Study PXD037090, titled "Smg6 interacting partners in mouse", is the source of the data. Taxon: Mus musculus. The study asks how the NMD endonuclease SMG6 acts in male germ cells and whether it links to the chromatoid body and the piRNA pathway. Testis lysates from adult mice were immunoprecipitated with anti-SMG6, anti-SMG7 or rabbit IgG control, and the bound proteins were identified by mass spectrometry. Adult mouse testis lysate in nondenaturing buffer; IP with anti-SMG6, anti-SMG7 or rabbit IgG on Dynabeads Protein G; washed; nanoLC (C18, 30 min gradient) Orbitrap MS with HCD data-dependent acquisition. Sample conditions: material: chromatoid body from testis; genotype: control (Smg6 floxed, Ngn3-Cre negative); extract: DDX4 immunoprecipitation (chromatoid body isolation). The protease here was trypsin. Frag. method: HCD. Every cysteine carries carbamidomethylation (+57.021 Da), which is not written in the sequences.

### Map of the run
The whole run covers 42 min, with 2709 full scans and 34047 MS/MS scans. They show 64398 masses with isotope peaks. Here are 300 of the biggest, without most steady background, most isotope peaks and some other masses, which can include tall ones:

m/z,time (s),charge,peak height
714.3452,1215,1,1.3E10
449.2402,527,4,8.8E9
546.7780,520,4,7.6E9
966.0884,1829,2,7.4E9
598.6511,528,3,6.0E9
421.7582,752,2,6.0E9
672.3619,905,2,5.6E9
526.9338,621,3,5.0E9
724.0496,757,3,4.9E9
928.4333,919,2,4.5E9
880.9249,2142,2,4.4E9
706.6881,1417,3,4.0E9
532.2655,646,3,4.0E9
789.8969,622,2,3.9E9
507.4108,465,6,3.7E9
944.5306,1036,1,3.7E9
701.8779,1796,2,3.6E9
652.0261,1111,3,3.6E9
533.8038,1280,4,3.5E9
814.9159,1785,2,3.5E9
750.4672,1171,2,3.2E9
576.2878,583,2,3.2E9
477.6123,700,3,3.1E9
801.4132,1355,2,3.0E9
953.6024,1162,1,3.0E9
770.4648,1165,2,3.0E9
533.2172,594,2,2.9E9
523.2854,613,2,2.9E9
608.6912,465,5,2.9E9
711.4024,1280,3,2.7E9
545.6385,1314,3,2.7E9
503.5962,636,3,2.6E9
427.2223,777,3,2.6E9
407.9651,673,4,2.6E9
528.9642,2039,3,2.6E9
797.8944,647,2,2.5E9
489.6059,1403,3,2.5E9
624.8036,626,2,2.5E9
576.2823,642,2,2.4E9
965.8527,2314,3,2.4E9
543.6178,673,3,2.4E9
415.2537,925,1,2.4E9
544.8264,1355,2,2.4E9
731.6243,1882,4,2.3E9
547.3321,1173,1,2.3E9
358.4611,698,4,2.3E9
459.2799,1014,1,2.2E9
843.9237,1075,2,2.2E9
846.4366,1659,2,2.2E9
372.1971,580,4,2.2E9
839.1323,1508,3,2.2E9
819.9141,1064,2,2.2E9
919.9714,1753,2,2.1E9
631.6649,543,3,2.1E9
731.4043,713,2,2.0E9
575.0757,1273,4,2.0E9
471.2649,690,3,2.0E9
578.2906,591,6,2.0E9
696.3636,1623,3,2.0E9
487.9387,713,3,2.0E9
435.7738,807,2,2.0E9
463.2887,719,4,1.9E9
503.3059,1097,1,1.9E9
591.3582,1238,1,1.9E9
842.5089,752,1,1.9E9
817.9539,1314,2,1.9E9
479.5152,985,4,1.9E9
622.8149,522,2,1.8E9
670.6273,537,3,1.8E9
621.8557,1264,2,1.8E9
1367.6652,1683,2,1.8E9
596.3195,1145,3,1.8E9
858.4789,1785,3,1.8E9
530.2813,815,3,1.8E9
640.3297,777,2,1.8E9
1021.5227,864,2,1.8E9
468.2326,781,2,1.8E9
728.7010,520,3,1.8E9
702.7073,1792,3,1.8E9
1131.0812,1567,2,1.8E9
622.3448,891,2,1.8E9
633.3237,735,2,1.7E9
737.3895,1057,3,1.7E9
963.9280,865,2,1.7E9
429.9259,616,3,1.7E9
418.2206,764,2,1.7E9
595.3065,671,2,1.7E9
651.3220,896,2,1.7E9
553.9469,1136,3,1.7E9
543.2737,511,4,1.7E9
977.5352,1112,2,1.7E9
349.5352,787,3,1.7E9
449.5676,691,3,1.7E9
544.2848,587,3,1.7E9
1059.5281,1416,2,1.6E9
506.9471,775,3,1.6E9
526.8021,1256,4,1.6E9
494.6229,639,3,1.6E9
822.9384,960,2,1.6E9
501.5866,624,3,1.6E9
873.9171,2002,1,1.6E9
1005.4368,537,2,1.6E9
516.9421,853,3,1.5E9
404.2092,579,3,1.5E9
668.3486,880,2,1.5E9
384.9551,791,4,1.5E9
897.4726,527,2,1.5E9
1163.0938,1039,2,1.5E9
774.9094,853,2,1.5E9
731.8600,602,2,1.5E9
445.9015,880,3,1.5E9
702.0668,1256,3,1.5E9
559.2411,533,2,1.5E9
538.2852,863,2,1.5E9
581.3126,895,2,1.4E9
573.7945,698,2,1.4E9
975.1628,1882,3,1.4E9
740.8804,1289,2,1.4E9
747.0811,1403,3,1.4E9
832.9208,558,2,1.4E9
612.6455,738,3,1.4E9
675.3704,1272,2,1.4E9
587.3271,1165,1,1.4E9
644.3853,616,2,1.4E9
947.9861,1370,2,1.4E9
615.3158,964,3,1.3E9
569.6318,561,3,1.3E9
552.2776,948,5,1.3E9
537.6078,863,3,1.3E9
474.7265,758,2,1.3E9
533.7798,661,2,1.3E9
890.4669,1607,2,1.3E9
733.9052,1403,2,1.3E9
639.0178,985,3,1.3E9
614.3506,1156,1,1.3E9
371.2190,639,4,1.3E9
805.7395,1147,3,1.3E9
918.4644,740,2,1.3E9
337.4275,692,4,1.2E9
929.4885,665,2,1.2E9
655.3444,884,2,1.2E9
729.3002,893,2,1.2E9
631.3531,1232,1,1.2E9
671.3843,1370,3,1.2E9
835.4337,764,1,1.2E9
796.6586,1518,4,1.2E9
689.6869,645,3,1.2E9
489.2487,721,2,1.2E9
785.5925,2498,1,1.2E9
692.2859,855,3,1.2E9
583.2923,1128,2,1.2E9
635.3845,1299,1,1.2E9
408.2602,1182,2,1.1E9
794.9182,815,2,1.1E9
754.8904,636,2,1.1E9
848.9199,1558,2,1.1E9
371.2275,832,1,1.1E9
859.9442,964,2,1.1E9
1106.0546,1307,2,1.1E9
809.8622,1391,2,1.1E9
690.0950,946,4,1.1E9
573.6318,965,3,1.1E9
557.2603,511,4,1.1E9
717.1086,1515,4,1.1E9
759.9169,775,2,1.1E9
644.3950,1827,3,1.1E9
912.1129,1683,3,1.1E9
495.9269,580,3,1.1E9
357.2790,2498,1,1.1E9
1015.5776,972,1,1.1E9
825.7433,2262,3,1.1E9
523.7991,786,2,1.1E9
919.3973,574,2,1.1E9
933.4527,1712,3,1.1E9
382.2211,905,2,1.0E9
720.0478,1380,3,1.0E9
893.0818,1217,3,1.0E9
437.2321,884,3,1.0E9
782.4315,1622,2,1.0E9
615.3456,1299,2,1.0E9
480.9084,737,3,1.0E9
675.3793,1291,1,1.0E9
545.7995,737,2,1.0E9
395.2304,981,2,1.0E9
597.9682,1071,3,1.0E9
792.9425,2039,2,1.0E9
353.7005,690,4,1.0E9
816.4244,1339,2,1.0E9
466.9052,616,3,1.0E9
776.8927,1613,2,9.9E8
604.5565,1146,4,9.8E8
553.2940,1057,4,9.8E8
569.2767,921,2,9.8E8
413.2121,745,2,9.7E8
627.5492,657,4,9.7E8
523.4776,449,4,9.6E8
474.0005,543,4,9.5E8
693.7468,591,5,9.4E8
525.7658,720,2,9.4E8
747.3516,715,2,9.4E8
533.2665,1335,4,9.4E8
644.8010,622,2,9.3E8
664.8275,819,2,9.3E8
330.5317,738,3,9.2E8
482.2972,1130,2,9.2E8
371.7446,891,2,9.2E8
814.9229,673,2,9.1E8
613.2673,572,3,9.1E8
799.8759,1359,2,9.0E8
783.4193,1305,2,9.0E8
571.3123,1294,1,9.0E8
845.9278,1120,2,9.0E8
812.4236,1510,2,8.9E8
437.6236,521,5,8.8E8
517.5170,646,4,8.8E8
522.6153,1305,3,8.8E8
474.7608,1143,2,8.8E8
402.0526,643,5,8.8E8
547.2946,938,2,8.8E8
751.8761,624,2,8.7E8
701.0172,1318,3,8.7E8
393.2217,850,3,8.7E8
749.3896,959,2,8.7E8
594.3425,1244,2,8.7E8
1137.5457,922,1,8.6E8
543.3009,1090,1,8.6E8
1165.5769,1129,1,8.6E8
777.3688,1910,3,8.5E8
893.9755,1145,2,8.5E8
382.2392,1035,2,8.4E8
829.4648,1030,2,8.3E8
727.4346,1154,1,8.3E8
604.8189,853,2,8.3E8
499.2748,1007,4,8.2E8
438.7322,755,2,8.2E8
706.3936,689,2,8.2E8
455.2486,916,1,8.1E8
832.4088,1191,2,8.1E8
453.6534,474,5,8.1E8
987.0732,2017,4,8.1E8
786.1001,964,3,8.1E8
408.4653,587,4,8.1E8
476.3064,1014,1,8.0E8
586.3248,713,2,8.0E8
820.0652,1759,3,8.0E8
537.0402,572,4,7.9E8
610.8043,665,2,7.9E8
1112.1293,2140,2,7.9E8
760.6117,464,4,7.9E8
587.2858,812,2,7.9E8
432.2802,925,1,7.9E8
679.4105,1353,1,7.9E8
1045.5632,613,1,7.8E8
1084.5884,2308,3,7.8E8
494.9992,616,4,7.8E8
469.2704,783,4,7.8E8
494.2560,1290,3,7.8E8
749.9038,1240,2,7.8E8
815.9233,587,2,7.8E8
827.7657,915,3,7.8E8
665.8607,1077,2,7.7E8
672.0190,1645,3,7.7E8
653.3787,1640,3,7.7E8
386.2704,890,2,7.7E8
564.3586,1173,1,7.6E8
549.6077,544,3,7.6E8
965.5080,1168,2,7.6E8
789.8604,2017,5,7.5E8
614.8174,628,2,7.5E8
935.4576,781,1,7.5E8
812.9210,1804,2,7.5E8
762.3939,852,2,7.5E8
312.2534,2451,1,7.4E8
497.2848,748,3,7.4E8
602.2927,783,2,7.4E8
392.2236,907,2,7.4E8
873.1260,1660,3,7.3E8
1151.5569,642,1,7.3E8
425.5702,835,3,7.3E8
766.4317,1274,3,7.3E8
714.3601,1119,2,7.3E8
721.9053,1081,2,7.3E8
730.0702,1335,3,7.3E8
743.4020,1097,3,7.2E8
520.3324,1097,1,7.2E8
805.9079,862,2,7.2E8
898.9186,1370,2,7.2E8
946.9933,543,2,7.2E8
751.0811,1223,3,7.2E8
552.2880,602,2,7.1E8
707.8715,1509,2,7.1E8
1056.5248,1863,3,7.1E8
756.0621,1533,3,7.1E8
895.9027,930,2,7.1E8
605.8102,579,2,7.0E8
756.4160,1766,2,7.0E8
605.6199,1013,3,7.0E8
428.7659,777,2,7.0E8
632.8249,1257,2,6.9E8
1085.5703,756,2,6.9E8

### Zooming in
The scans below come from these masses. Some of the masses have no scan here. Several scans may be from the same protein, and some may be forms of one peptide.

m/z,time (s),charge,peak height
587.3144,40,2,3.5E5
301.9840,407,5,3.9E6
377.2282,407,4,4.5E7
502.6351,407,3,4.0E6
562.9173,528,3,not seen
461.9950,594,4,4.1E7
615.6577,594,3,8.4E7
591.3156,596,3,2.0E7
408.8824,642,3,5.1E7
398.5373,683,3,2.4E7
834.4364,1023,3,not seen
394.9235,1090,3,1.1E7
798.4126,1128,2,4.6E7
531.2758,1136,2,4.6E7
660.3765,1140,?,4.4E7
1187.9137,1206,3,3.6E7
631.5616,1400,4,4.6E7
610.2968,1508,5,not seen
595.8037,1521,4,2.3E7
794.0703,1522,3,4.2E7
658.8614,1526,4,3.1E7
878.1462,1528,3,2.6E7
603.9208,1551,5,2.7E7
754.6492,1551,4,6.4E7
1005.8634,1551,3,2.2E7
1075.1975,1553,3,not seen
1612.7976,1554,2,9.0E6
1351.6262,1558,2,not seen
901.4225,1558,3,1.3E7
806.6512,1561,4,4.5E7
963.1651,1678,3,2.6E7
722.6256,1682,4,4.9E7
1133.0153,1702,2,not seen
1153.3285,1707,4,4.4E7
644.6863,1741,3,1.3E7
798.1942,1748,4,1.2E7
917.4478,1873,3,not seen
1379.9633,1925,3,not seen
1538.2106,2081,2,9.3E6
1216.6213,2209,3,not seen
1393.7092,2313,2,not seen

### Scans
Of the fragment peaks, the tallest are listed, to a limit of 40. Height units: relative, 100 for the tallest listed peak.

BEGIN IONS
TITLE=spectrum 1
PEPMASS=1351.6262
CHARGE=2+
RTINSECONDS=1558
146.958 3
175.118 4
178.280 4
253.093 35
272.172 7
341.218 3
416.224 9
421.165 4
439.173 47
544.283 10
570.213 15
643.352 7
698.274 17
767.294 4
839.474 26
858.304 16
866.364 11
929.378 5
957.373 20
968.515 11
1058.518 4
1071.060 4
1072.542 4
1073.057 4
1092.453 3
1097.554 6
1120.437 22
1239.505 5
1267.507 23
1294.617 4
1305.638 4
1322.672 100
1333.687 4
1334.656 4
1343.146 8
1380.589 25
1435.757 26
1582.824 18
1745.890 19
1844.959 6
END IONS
Fragment ions: {"y12+": 1322.672, "b3+": 439.173, "b2+": 253.093, "y8+": 839.474, "y13+": 1435.757, "b10+": 1380.589, "b9+": 1267.507, "b8+": 1120.437, "b7+": 957.373, "y15+": 1745.890, "y14+": 1582.824, "b5+": 698.274, "b6+": 858.304, "b4+": 570.213, "y9+": 968.515, "y5+": 544.283, "y4+": 416.224, "y6+": 643.352, "y2+": 272.172, "y16+": 1844.959, "y10+": 1097.554, "a7+": 929.378, "a9+": 1239.505, "y12-NH3+": 1305.638, "y1+": 175.118, "b3-H2O+": 421.165, "y18-NH3++": 1058.518}
Candidate peptides: {"DHWMQCVYFLPQEEPVVQGSPR": "near certain"}

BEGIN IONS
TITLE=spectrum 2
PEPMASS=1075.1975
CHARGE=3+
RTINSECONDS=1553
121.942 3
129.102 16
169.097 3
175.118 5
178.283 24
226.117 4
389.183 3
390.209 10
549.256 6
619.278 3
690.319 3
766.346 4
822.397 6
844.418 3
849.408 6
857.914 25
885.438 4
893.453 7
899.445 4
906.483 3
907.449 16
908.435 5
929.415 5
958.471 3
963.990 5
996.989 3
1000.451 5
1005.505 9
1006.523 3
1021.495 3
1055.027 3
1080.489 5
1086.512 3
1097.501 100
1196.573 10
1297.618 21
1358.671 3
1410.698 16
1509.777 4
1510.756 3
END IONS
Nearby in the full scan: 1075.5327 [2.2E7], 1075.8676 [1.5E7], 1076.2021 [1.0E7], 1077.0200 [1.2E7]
Fragment ions: {"y9+": 1097.501, "b16++": 857.914, "y11+": 1297.618, "b17++": 907.449, "y12+": 1410.698, "y3+": 390.209, "y10+": 1196.573, "b19-H2O++": 1005.505, "b15++": 822.397, "y9++": 549.256, "b16-NH3++": 849.408, "y9-NH3+": 1080.489, "y7+": 929.415, "y8+": 1000.451, "y1+": 175.118, "b18++": 963.990, "b8+": 908.435, "y13+": 1509.777, "y6+": 766.346, "y25-H2O++": 1358.671, "internal PA": 169.097, "b20-H2O++": 1055.027, "b9+": 1021.495, "b3+": 389.183, "y5+": 619.278, "b6+": 690.319}
Candidate peptides: {"MKETAEAFLGHNVTNAVITVPAYFNDSQR": "near certain"}

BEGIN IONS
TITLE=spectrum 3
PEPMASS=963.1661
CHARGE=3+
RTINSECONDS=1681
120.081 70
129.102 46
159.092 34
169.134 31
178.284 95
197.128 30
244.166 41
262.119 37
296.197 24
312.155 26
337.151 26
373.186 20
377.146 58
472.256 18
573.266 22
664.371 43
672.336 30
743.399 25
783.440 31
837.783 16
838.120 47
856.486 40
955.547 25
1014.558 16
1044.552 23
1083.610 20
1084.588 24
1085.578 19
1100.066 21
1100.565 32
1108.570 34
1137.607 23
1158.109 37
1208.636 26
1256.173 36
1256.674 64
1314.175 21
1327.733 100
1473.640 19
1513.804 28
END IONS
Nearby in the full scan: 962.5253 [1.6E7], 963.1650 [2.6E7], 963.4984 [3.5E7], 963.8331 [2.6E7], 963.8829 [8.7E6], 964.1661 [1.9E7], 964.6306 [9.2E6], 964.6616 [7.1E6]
Fragment ions: {"y12+": 1327.733, "Imm-F": 120.081, "y22++ isotope": 1256.674, "b3+": 377.146, "y22+++ isotope": 838.120, "y1-H2O+": 129.102, "y12++": 664.371, "y2+": 244.166, "y8+": 856.486, "b2+": 262.119, "y20++": 1158.109, "y22++": 1256.173, "Imm-W": 159.092, "y19++": 1108.570, "y19-NH3++ isotope": 1100.565, "internal PV-CO": 169.134, "internal PV": 197.128, "b6+": 672.336, "y13+": 1513.804, "internal DPV": 312.155, "y7+": 743.399, "y9+": 955.547, "internal PVV": 296.197, "y18++": 1044.552, "b5+": 573.266, "y19-NH3++": 1100.066, "y10+": 1083.610, "internal PFQ": 373.186, "internal PFQV": 472.256, "y22+++": 837.783}
Candidate peptides: {"FNDPVVQSDMKLWPFQVINEAGKPK": "near certain"}

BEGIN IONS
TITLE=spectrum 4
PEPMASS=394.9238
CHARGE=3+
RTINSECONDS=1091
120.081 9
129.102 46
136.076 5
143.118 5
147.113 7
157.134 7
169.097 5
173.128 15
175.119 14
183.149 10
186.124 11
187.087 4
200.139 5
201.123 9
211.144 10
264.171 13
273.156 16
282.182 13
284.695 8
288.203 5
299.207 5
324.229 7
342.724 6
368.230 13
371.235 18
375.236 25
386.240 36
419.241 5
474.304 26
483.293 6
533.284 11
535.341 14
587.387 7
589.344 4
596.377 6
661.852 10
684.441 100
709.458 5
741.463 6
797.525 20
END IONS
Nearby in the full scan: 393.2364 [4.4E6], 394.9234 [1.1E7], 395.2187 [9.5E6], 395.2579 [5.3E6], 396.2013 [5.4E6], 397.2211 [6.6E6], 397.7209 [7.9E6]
Fragment ions: {"y6+": 684.441, "b4+": 386.240, "y4+": 474.304, "y3+": 375.236, "y7+": 797.525, "internal SGK": 273.156, "a2+": 173.128, "y10++": 535.341, "y1+": 175.119, "b4-H2O+": 368.230, "internal GK": 186.124, "internal LP": 211.144, "internal LP-CO": 183.149, "b2+": 201.123, "y5+": 587.387, "internal LPL": 324.229, "y6++": 342.724, "b6+": 596.377, "y2+": 288.203, "internal GKL": 299.207, "b7+": 709.458}
Candidate peptides: {"ISGKLPLVSLR": "near certain"}

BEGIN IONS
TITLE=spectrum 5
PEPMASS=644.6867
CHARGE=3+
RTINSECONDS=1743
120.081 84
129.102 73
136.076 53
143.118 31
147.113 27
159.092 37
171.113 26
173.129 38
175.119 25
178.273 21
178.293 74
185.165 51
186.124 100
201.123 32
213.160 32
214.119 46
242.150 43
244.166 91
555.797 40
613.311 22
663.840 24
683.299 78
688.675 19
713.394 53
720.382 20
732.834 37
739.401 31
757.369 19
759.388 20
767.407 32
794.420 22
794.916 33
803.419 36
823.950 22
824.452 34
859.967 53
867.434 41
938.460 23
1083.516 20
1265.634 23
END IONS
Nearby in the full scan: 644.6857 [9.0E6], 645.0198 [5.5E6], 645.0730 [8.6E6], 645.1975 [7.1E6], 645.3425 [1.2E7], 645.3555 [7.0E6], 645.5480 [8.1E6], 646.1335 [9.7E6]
Fragment ions: {"a2+": 186.124, "y1-H2O+": 129.102, "Imm-Y": 136.076, "y14++": 859.967, "b2+": 214.119, "y13++": 803.419, "y13-NH3++": 794.916, "y12++": 739.401, "y1+": 147.113, "y10+": 1265.634, "y7+": 938.460, "y13-H2O++": 794.420}
Candidate peptides: {"NVIQLVDVLYNEEKQK": "very likely"}

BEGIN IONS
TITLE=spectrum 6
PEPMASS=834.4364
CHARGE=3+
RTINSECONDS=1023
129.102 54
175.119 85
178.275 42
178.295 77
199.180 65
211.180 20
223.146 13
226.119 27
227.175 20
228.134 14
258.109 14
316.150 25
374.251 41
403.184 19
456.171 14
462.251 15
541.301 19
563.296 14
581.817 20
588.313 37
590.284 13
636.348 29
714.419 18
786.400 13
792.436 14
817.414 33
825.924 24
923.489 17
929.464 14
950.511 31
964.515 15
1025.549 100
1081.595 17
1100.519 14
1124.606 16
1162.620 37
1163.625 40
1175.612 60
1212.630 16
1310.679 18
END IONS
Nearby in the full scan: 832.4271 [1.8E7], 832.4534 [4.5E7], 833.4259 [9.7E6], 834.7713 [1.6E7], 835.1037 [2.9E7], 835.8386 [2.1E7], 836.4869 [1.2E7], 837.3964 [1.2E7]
Fragment ions: {"y1+": 175.119, "a2+": 199.180, "y10+": 1175.612, "y3+": 374.251, "y10++": 588.313, "y8+": 950.511, "y5+": 636.348, "b2+": 227.175, "b6+": 541.301, "b11+": 1081.595, "b12+": 1212.630, "internal DAA": 258.109}
Candidate peptides: {"LIGDAAKNQVAMNPQNTVFDAKR": "very likely"}

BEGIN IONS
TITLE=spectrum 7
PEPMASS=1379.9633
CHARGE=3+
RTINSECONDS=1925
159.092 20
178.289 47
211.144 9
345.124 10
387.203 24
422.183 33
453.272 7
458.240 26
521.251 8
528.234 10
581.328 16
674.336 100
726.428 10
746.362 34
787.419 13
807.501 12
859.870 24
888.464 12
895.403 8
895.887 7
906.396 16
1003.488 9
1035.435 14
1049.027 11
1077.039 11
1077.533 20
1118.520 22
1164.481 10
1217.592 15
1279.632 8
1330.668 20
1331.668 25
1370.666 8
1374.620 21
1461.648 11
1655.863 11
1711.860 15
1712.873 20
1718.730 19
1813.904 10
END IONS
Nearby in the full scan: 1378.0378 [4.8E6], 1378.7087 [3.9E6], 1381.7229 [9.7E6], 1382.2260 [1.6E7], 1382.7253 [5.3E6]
Fragment ions: {"y6+": 746.362, "y3+": 422.183, "y14++": 859.870, "y11+": 1374.620, "y14+": 1718.730, "y7+": 906.396, "internal PLLEQ": 581.328, "y8+": 1035.435, "b7+": 807.501, "y12+": 1461.648, "internal PCS": 345.124, "y9+": 1164.481, "y4+": 521.251, "internal PLLE": 453.272}
Candidate peptides: {"LIPLLEQPVTEDDSEEEFFDAPCSPLEECPQVSCR at M+2": "very likely"}

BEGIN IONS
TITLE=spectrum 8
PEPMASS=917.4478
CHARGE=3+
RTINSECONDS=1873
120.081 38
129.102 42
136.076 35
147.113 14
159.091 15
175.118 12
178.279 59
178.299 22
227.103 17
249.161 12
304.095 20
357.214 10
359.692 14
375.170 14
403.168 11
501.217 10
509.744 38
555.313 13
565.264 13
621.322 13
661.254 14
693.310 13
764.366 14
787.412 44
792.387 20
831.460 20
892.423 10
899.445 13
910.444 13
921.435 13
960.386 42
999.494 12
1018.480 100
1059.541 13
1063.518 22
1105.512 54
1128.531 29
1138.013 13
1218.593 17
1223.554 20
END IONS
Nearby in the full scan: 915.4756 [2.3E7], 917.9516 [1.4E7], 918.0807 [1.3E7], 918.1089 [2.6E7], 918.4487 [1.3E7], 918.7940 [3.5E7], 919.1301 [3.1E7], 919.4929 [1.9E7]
Fragment ions: {"y8+": 1018.480, "y9+": 1105.512, "y8++": 509.744, "y6+": 792.387, "b3+": 304.095, "y10+": 1218.593, "Imm-W": 159.091, "a4+": 375.170, "y4+": 565.264, "y7+": 921.435, "y5+": 693.310, "y1+": 175.118, "b4+": 403.168}
Candidate peptides: {"MGDVWEELKTETLLSPEVQMMQR": "very likely"}

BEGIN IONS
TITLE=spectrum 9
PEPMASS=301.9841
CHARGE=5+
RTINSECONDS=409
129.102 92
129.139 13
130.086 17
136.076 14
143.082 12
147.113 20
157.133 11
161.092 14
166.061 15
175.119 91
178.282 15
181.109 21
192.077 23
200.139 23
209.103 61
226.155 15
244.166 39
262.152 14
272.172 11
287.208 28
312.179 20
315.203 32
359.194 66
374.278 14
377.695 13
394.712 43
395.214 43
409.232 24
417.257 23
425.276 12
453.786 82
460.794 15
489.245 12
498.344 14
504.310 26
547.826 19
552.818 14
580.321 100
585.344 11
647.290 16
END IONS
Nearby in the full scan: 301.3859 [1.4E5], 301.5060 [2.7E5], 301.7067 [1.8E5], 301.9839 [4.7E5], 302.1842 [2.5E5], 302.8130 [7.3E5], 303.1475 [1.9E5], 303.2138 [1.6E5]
Fragment ions: {"b2++": 129.102, "y1+": 175.119, "y2+": 272.172}
Candidate peptides: {"KKNPAPTIDIRPR": "very likely"}

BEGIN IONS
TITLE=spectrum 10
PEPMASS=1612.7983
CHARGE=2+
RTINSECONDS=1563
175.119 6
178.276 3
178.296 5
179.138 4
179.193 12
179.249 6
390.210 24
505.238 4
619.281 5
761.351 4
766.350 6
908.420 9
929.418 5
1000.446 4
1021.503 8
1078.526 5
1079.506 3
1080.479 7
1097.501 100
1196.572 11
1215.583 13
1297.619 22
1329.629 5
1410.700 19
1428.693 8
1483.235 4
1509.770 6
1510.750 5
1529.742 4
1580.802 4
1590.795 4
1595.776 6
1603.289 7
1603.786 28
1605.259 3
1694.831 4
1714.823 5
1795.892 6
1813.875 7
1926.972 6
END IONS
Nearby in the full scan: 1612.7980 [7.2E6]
Fragment ions: {"y9+": 1097.501, "precursor-NH3++": 1603.786, "y3+": 390.210, "y11+": 1297.619, "y12+": 1410.700, "b11+": 1215.583, "y10+": 1196.572, "b8+": 908.420, "b9+": 1021.503, "b13+": 1428.693, "b17+": 1813.875, "precursor-H2O++": 1603.289, "y9-NH3+": 1080.479, "y16+": 1795.892, "y1+": 175.119, "y13+": 1509.770, "y6+": 766.350, "b18+": 1926.972, "b10+": 1078.526, "y5+": 619.281, "b12+": 1329.629, "b16+": 1714.823, "y7+": 929.418, "y4+": 505.238, "y14+": 1580.802, "b7+": 761.351, "y8+": 1000.446, "b14+": 1529.742}
Candidate peptides: {"MKETAEAFLGHNVTNAVITVPAYFNDSQR at M+1": "near certain"}

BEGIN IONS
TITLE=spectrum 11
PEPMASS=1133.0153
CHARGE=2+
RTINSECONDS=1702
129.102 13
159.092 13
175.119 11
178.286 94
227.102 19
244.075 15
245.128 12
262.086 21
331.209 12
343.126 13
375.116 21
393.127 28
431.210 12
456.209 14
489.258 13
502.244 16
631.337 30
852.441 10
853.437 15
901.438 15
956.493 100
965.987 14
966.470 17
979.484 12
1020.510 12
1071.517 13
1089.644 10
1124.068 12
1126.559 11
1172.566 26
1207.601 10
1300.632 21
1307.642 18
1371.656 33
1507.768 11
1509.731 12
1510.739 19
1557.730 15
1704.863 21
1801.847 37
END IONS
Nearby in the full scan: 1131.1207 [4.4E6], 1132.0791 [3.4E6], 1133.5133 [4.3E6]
Fragment ions: {"y7+": 956.493, "y14+": 1801.847, "y11+": 1371.656, "b3+": 393.127, "y9+": 1172.566, "y10+": 1300.632, "b2+": 262.086, "b3-H2O+": 375.116, "internal APFW": 502.244, "b2-H2O+": 244.075, "y12+": 1557.730, "y14++": 901.438, "Imm-W": 159.092, "y8+": 1071.517, "y3+": 489.258, "internal PF": 245.128, "internal PFW": 431.210, "y1+": 175.119}
Candidate peptides: {"CTMAPFWAQTDPQELQWR": "near certain"}

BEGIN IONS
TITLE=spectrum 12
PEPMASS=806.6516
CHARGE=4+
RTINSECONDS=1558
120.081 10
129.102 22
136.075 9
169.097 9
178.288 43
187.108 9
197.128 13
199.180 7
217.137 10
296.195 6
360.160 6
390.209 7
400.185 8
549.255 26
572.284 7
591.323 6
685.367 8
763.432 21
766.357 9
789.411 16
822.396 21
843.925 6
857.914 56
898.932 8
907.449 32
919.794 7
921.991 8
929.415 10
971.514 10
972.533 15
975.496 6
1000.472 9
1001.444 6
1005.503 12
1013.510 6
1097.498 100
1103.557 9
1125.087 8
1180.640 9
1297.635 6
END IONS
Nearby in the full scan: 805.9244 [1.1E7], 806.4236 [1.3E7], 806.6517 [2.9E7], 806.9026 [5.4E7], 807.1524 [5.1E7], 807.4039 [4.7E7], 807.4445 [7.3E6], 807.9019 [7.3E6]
The same neutral mass as scan 2, at another charge and at about the same time. Shared peaks include that scan's b16++, b17++, y3+, y6+, y7+, y9+, y9++ and y11+.
Fragment ions: {"y9+": 1097.498, "b16++": 857.914, "b17++": 907.449, "y9++": 549.255, "b15++": 822.396, "internal VP": 197.128, "b19-H2O++": 1005.503, "Imm-F": 120.081, "y7+": 929.415, "Imm-Y": 136.075, "b21-H2O++": 1103.557, "internal PA": 169.097, "y6+": 766.357, "b17-NH3++": 898.932, "y3+": 390.209, "b16+++": 572.284, "y11+": 1297.635}
Candidate peptides: {"MKETAEAFLGHNVTNAVITVPAYFNDSQR": "very likely"}

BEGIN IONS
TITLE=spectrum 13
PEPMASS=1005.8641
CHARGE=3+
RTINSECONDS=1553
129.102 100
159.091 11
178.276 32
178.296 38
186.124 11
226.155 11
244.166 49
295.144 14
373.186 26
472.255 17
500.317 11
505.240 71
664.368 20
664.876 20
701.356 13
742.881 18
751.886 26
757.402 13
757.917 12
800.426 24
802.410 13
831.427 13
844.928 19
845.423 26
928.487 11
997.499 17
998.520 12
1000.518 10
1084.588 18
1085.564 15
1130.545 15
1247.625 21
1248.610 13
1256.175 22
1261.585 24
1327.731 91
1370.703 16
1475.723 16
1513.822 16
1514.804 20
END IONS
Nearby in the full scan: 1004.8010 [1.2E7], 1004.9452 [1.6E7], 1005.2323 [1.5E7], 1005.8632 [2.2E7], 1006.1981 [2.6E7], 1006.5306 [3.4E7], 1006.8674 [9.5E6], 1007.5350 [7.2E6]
Compared with scan 3, this peptide measures about 128.09 Da heavier. Recurring here: scan 3's y2+, y12+, y12++, y13+ and y22++. Shifted by that mass: that scan's b3+ to 505.240 (b4+ here), b5+ to 701.356 (b6+ here), b6+ to 800.426 (b7+ here).
Fragment ions: {"y1-H2O+": 129.102, "y12+": 1327.731, "b4+": 505.240, "y2+": 244.166, "b14++ isotope": 845.423, "b3-NH3+": 373.186, "b13++": 751.886, "b11+": 1261.585, "b7+": 800.426, "y22++": 1256.175, "y12++ isotope": 664.876, "y12++": 664.368, "b14++": 844.928, "b13-H2O++": 742.881, "b9-H2O+": 997.499, "internal PFQV": 472.255, "y24++": 1370.703, "y13+": 1513.822, "b10+": 1130.545, "b6+": 701.356, "y13++": 757.402, "b8+": 928.487, "Imm-W": 159.091, "internal GK": 186.124, "y2-H2O+": 226.155, "y5+": 500.317}
Candidate peptides: {"KFNDPVVQSDMKLWPFQVINEAGKPK": "very likely"}

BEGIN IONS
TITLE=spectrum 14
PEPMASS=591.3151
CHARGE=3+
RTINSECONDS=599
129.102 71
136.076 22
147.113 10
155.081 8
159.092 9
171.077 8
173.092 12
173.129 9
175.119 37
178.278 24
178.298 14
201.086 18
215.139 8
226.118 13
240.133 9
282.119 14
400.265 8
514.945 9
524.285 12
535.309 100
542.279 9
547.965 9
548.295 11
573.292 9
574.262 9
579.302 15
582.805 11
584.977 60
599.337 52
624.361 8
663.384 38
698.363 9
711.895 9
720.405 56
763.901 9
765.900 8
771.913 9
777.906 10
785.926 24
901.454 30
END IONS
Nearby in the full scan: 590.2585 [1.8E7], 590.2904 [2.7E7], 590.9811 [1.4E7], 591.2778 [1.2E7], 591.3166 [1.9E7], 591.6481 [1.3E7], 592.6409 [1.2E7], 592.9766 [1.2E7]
Fragment ions: {"y10++": 535.309, "precursor-H2O+++": 584.977, "y13++": 720.405, "y11++": 599.337, "y12++": 663.384, "y1+": 175.119, "y14++": 785.926, "b2+": 201.086, "internal QP": 226.118, "a2+": 173.092, "y14+++": 524.285, "y15+++ isotope": 548.295, "y15+++": 547.965, "b5+": 574.262, "y13-NH3++": 711.895, "internal IT": 215.139}
Candidate peptides: {"EAMNKQPAGLREGITR at M+1": "very likely"}

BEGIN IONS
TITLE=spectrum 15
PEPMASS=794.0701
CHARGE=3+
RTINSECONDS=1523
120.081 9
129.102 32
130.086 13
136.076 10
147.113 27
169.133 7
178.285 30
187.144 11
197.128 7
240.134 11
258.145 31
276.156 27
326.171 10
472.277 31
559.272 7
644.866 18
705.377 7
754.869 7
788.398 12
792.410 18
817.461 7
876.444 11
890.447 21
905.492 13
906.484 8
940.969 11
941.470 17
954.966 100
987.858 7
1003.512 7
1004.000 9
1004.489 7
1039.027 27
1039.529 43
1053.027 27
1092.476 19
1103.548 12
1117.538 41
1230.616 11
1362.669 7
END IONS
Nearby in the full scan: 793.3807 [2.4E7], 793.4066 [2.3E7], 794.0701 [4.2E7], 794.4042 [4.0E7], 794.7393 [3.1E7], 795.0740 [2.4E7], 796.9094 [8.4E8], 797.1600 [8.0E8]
Fragment ions: {"b16++": 954.966, "b19++": 1117.538, "y1-H2O+": 129.102, "y2-H2O+": 258.145, "y4+": 472.277, "b18++": 1053.027, "y2+": 276.156, "y1+": 147.113, "b15++": 890.447, "b9+": 1092.476, "y11++": 644.866, "y1-NH3+": 130.086, "precursor-NH3+++": 788.398, "internal EPV": 326.171, "Imm-F": 120.081, "internal PV-CO": 169.133, "b12++": 754.869, "internal PV": 197.128}
Candidate peptides: {"ARFEELCADLFRGTLEPVEK": "very likely"}

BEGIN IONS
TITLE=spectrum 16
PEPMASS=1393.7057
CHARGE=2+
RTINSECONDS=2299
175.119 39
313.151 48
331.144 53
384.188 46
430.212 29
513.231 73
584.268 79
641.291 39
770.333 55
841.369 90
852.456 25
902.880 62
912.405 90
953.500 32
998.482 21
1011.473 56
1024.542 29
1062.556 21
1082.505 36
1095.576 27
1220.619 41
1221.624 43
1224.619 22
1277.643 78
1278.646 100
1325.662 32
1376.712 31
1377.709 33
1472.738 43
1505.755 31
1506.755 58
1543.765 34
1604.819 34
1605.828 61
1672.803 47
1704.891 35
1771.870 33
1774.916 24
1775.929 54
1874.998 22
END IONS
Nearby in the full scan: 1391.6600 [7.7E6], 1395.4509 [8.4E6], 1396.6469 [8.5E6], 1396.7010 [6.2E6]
Fragment ions: {"b3+": 331.144, "y16+": 1672.803, "y14+": 1472.738, "y1+": 175.119, "y15+": 1543.765, "y17+": 1771.870, "y13+": 1325.662, "y9+": 953.500, "y10+": 1024.542, "b4+": 430.212, "y11+": 1095.576, "y8+": 852.456, "y12+": 1224.619, "b9-NH3+": 998.482}
Candidate peptides: {"CGLVMLNNLVEAFTEAATGSSSVFLR": "very likely"}

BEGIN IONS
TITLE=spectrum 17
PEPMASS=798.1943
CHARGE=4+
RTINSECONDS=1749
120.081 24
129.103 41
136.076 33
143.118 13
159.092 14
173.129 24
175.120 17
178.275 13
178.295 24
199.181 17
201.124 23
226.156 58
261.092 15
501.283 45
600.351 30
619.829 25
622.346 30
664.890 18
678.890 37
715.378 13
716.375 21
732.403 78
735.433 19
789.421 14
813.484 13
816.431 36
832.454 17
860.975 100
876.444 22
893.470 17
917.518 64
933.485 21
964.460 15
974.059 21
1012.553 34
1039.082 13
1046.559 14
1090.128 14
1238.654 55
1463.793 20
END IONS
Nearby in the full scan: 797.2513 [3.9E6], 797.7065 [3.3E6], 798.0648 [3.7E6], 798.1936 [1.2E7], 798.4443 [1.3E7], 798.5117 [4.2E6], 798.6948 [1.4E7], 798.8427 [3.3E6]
Fragment ions: {"y17++": 860.975, "y14++": 732.403, "y18++": 917.518, "internal PK": 226.156, "y12+": 1238.654, "y5+": 501.283, "b12++": 678.890, "y8+": 816.431, "y10+": 1012.553, "b11++": 622.346, "y6+": 600.351, "y12++": 619.829, "a2+": 173.129, "b2+": 201.124, "y19++": 974.059, "y14+": 1463.793, "b13++": 735.433, "y16++": 832.454, "y1+": 175.120, "internal ME": 261.092, "y7+": 715.378, "b7+": 813.484}
Candidate peptides: {"ISDKKLQGIMELLGSIPKPEPVTDVSAPAR": "very likely"}

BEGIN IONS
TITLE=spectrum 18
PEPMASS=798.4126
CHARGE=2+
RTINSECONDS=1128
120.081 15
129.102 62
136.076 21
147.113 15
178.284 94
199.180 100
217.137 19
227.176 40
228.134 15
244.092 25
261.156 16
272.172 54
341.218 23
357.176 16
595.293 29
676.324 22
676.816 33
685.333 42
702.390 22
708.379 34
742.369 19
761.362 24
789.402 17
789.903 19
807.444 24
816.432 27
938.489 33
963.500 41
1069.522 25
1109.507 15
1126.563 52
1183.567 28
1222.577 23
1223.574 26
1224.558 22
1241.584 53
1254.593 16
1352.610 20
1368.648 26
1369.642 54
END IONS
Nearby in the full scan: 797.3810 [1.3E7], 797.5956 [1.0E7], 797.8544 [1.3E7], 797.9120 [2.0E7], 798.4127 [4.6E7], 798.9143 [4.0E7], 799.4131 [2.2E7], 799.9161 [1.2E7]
Fragment ions: {"a2+": 199.180, "y1-H2O+": 129.102, "y11+": 1369.642, "y10+": 1241.584, "y9+": 1126.563, "y11++": 685.333, "y8+": 963.500, "b2+": 227.176, "y11-NH3++": 676.816, "y7+": 816.432, "y10-H2O+": 1223.574, "internal QD": 244.092, "b10+": 1222.577, "y11-H2O++": 676.324, "y10-NH3+": 1224.558, "y6+": 702.390, "Imm-Y": 136.076, "y11-NH3+": 1352.610, "precursor-NH3++": 789.903, "precursor-H2O++": 789.402, "y2+": 261.156, "internal LQD": 357.176, "internal LN": 228.134, "Imm-F": 120.081, "y1+": 147.113}
Candidate peptides: {"LLQDYFNGRDLNK": "near certain"}

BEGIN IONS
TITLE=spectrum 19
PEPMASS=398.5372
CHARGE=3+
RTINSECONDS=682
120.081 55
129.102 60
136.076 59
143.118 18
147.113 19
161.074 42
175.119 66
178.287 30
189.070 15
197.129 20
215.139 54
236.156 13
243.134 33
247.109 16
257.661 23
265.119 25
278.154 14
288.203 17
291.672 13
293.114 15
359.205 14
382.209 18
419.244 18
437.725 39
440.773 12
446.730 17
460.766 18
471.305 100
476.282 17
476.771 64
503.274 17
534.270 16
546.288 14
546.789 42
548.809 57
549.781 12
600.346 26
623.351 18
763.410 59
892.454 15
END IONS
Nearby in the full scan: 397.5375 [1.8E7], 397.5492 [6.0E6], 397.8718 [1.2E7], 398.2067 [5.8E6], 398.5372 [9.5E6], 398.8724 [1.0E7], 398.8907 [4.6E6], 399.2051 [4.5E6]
Fragment ions: {"y4+": 471.305, "y1+": 175.119, "y6+": 763.410, "Imm-Y": 136.076, "internal LE-CO": 215.139, "a2+": 161.074, "y7-H2O++": 437.725, "internal LE": 243.134, "y5+": 600.346, "internal EY-CO": 265.119, "y6++": 382.209, "y8++": 503.274, "y7++": 446.730, "b2+": 189.070, "internal EY": 293.114, "y7+": 892.454, "y5-H2O++": 291.672, "y4++": 236.156}
Candidate peptides: {"GMLEYEPAKR": "near certain"}

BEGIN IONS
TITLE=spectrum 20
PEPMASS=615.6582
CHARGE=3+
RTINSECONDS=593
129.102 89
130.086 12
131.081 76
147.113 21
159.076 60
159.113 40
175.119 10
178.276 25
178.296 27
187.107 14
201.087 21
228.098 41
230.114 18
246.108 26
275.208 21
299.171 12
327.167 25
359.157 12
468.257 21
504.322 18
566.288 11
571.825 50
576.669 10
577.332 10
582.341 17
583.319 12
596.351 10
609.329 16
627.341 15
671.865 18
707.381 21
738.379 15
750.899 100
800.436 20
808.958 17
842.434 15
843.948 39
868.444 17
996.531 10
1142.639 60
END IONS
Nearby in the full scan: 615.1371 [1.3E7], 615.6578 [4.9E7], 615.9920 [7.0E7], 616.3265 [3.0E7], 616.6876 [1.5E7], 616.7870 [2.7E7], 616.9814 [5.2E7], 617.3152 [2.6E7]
Fragment ions: {"y14++": 750.899, "y1-H2O+": 129.102, "a2+": 131.081, "b2+": 159.076, "y10+": 1142.639, "y10++": 571.825, "b3-H2O+": 228.098, "internal SV-CO": 159.113, "y16++": 843.948, "b3+": 246.108, "b4-H2O+": 327.167, "y1+": 147.113, "y13++": 707.381, "internal AE": 201.087, "y2+": 275.208, "y15++": 800.436, "internal SAA": 230.114, "y12++": 671.865, "y11-H2O++": 627.341, "internal SV": 187.107, "y1-NH3+": 130.086, "internal SAAE": 359.157}
Candidate peptides: {"SASVSAAEPEDKGDIIKK": "very likely"}

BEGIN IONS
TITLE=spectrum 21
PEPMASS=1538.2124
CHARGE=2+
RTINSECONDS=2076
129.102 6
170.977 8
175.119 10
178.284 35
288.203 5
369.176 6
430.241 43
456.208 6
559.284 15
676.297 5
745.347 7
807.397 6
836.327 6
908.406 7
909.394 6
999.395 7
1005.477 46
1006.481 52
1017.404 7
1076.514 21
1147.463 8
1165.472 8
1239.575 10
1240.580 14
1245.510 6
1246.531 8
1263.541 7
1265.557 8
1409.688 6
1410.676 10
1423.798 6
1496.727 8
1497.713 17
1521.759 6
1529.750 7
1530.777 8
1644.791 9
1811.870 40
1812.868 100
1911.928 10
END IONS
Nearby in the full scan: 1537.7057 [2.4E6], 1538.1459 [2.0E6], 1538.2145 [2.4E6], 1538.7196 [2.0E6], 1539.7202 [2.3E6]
Fragment ions: -
Candidate peptides: no confident match
Part of the spectrum fits: EVGTSYGCYFVPAFSGLYAPYWEPSAR (2+), giving y1+ 175.119, y4+ 430.241, y5+ 559.284, y8+ 1005.477, b9+ 1017.404, y9+ 1076.514, y10+ 1239.575, b11+ 1263.541, y12+ 1409.688, y16+ 1811.870

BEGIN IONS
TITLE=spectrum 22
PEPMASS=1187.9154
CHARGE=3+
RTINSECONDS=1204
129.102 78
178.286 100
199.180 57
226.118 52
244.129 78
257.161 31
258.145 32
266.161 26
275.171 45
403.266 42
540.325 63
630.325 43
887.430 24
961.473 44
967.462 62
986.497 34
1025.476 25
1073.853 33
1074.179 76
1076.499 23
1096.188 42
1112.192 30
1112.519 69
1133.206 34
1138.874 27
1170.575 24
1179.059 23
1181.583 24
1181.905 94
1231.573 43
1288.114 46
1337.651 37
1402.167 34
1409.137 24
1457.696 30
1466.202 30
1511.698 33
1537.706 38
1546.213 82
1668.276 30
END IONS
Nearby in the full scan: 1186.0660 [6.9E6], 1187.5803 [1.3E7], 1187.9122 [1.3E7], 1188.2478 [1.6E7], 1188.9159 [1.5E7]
Fragment ions: -
Candidate peptides: no peptide assigned

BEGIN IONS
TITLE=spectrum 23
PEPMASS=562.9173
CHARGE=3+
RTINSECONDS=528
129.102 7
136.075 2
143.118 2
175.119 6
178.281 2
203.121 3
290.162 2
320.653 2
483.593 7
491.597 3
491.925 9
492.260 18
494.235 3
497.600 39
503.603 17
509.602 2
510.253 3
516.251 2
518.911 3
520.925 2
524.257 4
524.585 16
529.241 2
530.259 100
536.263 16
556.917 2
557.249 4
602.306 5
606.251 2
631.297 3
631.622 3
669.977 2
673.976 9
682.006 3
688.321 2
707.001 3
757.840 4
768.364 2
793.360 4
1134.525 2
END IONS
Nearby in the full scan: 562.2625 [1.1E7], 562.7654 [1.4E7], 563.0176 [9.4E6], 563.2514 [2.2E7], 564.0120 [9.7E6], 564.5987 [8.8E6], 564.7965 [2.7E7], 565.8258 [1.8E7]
Fragment ions: -
Candidate peptides: unidentified

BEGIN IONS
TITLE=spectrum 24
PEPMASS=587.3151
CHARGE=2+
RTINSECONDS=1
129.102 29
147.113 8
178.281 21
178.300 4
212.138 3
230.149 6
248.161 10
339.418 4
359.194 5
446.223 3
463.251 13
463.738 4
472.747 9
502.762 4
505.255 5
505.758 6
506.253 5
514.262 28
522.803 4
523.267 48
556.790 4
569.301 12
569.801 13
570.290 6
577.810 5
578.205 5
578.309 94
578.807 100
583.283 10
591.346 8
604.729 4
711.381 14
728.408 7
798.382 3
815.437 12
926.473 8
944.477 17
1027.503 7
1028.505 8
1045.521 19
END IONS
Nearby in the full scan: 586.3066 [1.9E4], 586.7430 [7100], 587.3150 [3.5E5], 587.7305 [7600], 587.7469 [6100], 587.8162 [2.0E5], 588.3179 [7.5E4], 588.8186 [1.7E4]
Fragment ions: {"precursor-NH3++": 578.807, "precursor-H2O++": 578.309, "y9++": 523.267, "y1-H2O+": 129.102, "b9++": 514.262, "y9+": 1045.521, "y8+": 944.477, "b6+": 711.381, "y4+": 463.251, "y7+": 815.437, "y2+": 248.161, "b5+": 583.283, "y8++": 472.747, "b8+": 926.473, "y1+": 147.113, "y9-NH3+": 1028.505, "y5+": 591.346, "y6+": 728.408, "b2+": 230.149, "b9-H2O++": 505.255, "b3+": 359.194, "b8++": 463.738, "b2-H2O+": 212.138, "b4+": 446.223}
Candidate peptides: {"KTESHKSQTK": "near certain"}

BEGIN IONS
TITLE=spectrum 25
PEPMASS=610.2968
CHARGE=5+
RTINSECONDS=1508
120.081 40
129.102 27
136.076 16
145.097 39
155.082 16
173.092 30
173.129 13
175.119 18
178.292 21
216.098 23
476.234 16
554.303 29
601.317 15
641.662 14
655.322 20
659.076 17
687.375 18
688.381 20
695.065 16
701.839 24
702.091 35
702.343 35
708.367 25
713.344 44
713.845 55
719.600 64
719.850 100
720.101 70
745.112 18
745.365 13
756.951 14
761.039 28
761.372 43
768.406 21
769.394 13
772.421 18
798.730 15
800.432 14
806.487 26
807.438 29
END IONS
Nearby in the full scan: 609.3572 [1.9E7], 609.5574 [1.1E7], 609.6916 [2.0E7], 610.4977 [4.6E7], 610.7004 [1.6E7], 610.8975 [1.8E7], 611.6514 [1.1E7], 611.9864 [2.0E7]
Fragment ions: {"y19+++ isotope": 761.372, "Imm-F": 120.081, "a2+": 145.097, "b2+": 173.092, "y13+++": 554.303, "y6+": 807.438, "y19+++": 761.039, "y5+": 708.367, "y1+": 175.119, "b2-H2O+": 155.082, "y20+++": 798.730, "y15+++": 641.662}
Candidate peptides: {"ATAGDTHLGGEDFDNRLVSHFVEEFKR": "very likely"}

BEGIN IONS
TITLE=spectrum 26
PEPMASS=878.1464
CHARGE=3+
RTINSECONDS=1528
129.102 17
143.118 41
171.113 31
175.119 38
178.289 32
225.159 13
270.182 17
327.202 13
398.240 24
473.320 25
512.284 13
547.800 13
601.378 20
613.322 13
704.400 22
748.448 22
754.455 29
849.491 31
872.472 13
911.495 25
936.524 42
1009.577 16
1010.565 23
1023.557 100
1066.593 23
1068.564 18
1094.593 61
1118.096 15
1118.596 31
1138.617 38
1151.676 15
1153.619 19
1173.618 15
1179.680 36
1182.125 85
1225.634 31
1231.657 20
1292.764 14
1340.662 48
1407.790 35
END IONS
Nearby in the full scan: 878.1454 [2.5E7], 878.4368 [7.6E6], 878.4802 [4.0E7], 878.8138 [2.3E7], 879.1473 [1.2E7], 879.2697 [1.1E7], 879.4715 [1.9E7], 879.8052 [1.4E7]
Fragment ions: {"y9+": 1023.557, "y23++": 1182.125, "y10+": 1094.593, "y12+": 1340.662, "y8+": 936.524, "a2+": 143.118, "y1+": 175.119, "b13+": 1179.680, "b15+": 1407.790, "y7+": 849.491, "y21++ isotope": 1118.596, "b2+": 171.113, "y11+": 1225.634, "b8+": 754.455, "y4+": 473.320, "b5+": 398.240, "b12+": 1066.593, "b15++": 704.400, "y6+": 748.448, "y5+": 601.378, "y24++": 1231.657, "y22++": 1153.619, "y20++": 1068.564, "b3+": 270.182, "b11+": 1009.577, "y21++": 1118.096, "y23-NH3++": 1173.618, "b14+": 1292.764, "y10++": 547.800, "y11++": 613.322, "y9++": 512.284, "b4+": 327.202, "precursor-NH3+++": 872.472}
Candidate peptides: {"GLVGAVTRPTGGIIDMASSTFQGIKR": "near certain"}

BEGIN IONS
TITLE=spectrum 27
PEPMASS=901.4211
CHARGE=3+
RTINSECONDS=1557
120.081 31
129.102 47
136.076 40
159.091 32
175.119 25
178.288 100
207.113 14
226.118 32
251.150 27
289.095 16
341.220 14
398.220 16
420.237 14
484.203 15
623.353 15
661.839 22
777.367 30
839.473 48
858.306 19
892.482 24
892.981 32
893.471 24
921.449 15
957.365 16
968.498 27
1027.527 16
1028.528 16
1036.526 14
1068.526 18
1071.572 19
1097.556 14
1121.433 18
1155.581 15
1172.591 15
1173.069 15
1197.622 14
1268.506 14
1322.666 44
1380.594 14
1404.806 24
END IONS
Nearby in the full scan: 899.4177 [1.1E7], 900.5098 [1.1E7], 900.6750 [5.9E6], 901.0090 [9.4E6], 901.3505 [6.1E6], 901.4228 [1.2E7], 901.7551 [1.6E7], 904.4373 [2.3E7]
The same neutral mass as scan 1, at another charge and at about the same time. Recurring here: scan 1's b6+, b7+, b10+, y1+, y8+, y9+, y10+ and y12+.
Fragment ions: {"y8+": 839.473, "y12+": 1322.666, "Imm-Y": 136.076, "Imm-W": 159.091, "Imm-F": 120.081, "y9+": 968.498, "y1+": 175.119, "y12++": 661.839, "b6+": 858.306, "y4-H2O+": 398.220, "b7+": 957.365, "internal PQEE": 484.203, "y10+": 1097.556, "b10+": 1380.594, "y8++": 420.237}
Candidate peptides: {"DHWMQCVYFLPQEEPVVQGSPR": "very likely"}

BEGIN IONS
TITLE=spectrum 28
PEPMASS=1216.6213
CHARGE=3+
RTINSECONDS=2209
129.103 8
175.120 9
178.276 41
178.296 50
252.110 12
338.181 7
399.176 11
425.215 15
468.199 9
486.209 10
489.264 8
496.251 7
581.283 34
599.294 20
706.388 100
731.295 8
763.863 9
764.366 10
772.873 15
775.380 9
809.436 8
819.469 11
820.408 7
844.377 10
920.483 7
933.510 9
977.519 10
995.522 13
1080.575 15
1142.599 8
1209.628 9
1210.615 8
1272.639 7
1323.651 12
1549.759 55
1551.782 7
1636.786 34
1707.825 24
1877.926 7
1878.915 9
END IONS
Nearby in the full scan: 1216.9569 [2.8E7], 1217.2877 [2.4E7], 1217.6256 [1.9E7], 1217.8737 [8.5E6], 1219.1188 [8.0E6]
Fragment ions: {"y6+": 706.388, "y13+": 1549.759, "b5-H2O+": 581.283, "y14+": 1636.786, "y15+": 1707.825, "b5+": 599.294, "b14++": 772.873, "y9+": 1080.575, "y3+": 425.215, "b9+": 995.522, "y11+": 1323.651, "b2+": 252.110, "y7+": 819.469, "b3+": 399.176, "b4+": 486.209, "b9-H2O+": 977.519, "b14-NH3++": 764.366, "y1+": 175.120, "b4-H2O+": 468.199, "y8+": 933.510, "y10+": 1209.628, "y17+ isotope": 1878.915, "b14-H2O++": 763.863, "y13++": 775.380, "internal PENEFN": 731.295, "b7+": 809.436, "b10+": 1142.599, "b9-H2O++": 489.264, "precursor-H2O+++": 1210.615, "b15-H2O++": 820.408, "y4+": 496.251, "y17+": 1877.926, "y2+": 338.181}
Candidate peptides: {"NHFSIPISVFEGDTLLGIASPENEFNIPLASYR": "near certain"}

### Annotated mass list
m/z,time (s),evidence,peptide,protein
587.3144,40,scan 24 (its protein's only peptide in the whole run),KTESHKSQTK,H2ac1 (rests on one peptide)
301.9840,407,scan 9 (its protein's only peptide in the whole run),KKNPAPTIDIRPR,Gabrg2 (rests on one peptide)
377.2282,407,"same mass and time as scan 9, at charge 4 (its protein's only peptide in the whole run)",KKNPAPTIDIRPR,Gabrg2 (rests on one peptide)
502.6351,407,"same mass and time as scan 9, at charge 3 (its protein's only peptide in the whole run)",KKNPAPTIDIRPR,Gabrg2 (rests on one peptide)
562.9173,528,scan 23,unassigned,-
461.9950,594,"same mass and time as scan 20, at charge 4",SASVSAAEPEDKGDIIKK,Vps13a
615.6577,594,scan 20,SASVSAAEPEDKGDIIKK,Vps13a
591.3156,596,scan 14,EAMNKQPAGLREGITR at M+1,Vps13a
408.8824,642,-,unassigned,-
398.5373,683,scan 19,GMLEYEPAKR,Stk11
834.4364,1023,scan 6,LIGDAAKNQVAMNPQNTVFDAKR,Hspa1l
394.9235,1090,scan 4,ISGKLPLVSLR,Vps13a
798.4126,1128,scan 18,LLQDYFNGRDLNK,Hspa1l
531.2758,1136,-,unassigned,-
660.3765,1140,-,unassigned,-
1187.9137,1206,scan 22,unassigned,-
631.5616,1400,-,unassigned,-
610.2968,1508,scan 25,ATAGDTHLGGEDFDNRLVSHFVEEFKR,Hspa1l (or a close relative)
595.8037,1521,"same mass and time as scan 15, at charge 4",ARFEELCADLFRGTLEPVEK,Hspa1l
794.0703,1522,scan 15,ARFEELCADLFRGTLEPVEK,Hspa1l
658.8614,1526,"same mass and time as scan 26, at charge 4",GLVGAVTRPTGGIIDMASSTFQGIKR,Vps13a
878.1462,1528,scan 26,GLVGAVTRPTGGIIDMASSTFQGIKR,Vps13a
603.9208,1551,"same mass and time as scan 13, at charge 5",KFNDPVVQSDMKLWPFQVINEAGKPK,Hspa1l
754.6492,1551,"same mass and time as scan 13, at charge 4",KFNDPVVQSDMKLWPFQVINEAGKPK,Hspa1l
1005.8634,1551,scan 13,KFNDPVVQSDMKLWPFQVINEAGKPK,Hspa1l
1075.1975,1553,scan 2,MKETAEAFLGHNVTNAVITVPAYFNDSQR,Hspa1l
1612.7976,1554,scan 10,MKETAEAFLGHNVTNAVITVPAYFNDSQR at M+1,Hspa1l
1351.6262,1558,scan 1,DHWMQCVYFLPQEEPVVQGSPR,Prmt7
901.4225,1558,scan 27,DHWMQCVYFLPQEEPVVQGSPR,Prmt7
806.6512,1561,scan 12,MKETAEAFLGHNVTNAVITVPAYFNDSQR,Hspa1l
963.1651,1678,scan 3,FNDPVVQSDMKLWPFQVINEAGKPK,Hspa1l
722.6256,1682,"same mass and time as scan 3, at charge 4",FNDPVVQSDMKLWPFQVINEAGKPK,Hspa1l
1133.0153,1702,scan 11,CTMAPFWAQTDPQELQWR,Prmt7
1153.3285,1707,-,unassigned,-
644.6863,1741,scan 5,NVIQLVDVLYNEEKQK,Stk11
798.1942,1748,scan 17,ISDKKLQGIMELLGSIPKPEPVTDVSAPAR,Vps13a
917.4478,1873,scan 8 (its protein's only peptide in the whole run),MGDVWEELKTETLLSPEVQMMQR,Sh3d21 (rests on one peptide)
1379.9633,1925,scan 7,LIPLLEQPVTEDDSEEEFFDAPCSPLEECPQVSCR at M+2,Vps13a
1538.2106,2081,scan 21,unassigned,-
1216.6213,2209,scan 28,NHFSIPISVFEGDTLLGIASPENEFNIPLASYR,Vps13a
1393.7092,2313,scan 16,CGLVMLNNLVEAFTEAATGSSSVFLR,Vps13a

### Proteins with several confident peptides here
- Scans 1, 11 and 27: 2 peptides of Protein arginine N-methyltransferase 7 (Prmt7, Q922X9). These scans cover residues 294-333 of its 692 residues.
- Scans 2, 3, 6, 10, 12, 13, 15, 18 and 25: 7 peptides of Heat shock 70 kDa protein 1-like (Hspa1l, P16627). These scans cover residues 52-74, 79-104, 129-157, 223-249, 302-321 and 351-363 of its 641 residues. 1 of the peptides could also come from a close relative.
- Scans 4, 7, 14, 16, 17, 20, 26 and 28: 8 peptides of Intermembrane lipid transfer protein VPS13A (Vps13a, Q5H8C4). These scans cover residues 764-804, 822-856, 1017-1034, 1841-1866, 1993-2025, 2939-2954 and 2993-3018 of its 3166 residues.
- Scans 5 and 19: 2 peptides of Serine/threonine-protein kinase STK11 (Stk11, Q9WTK7). These scans cover residues 109-124 and 288-297 of its 436 residues.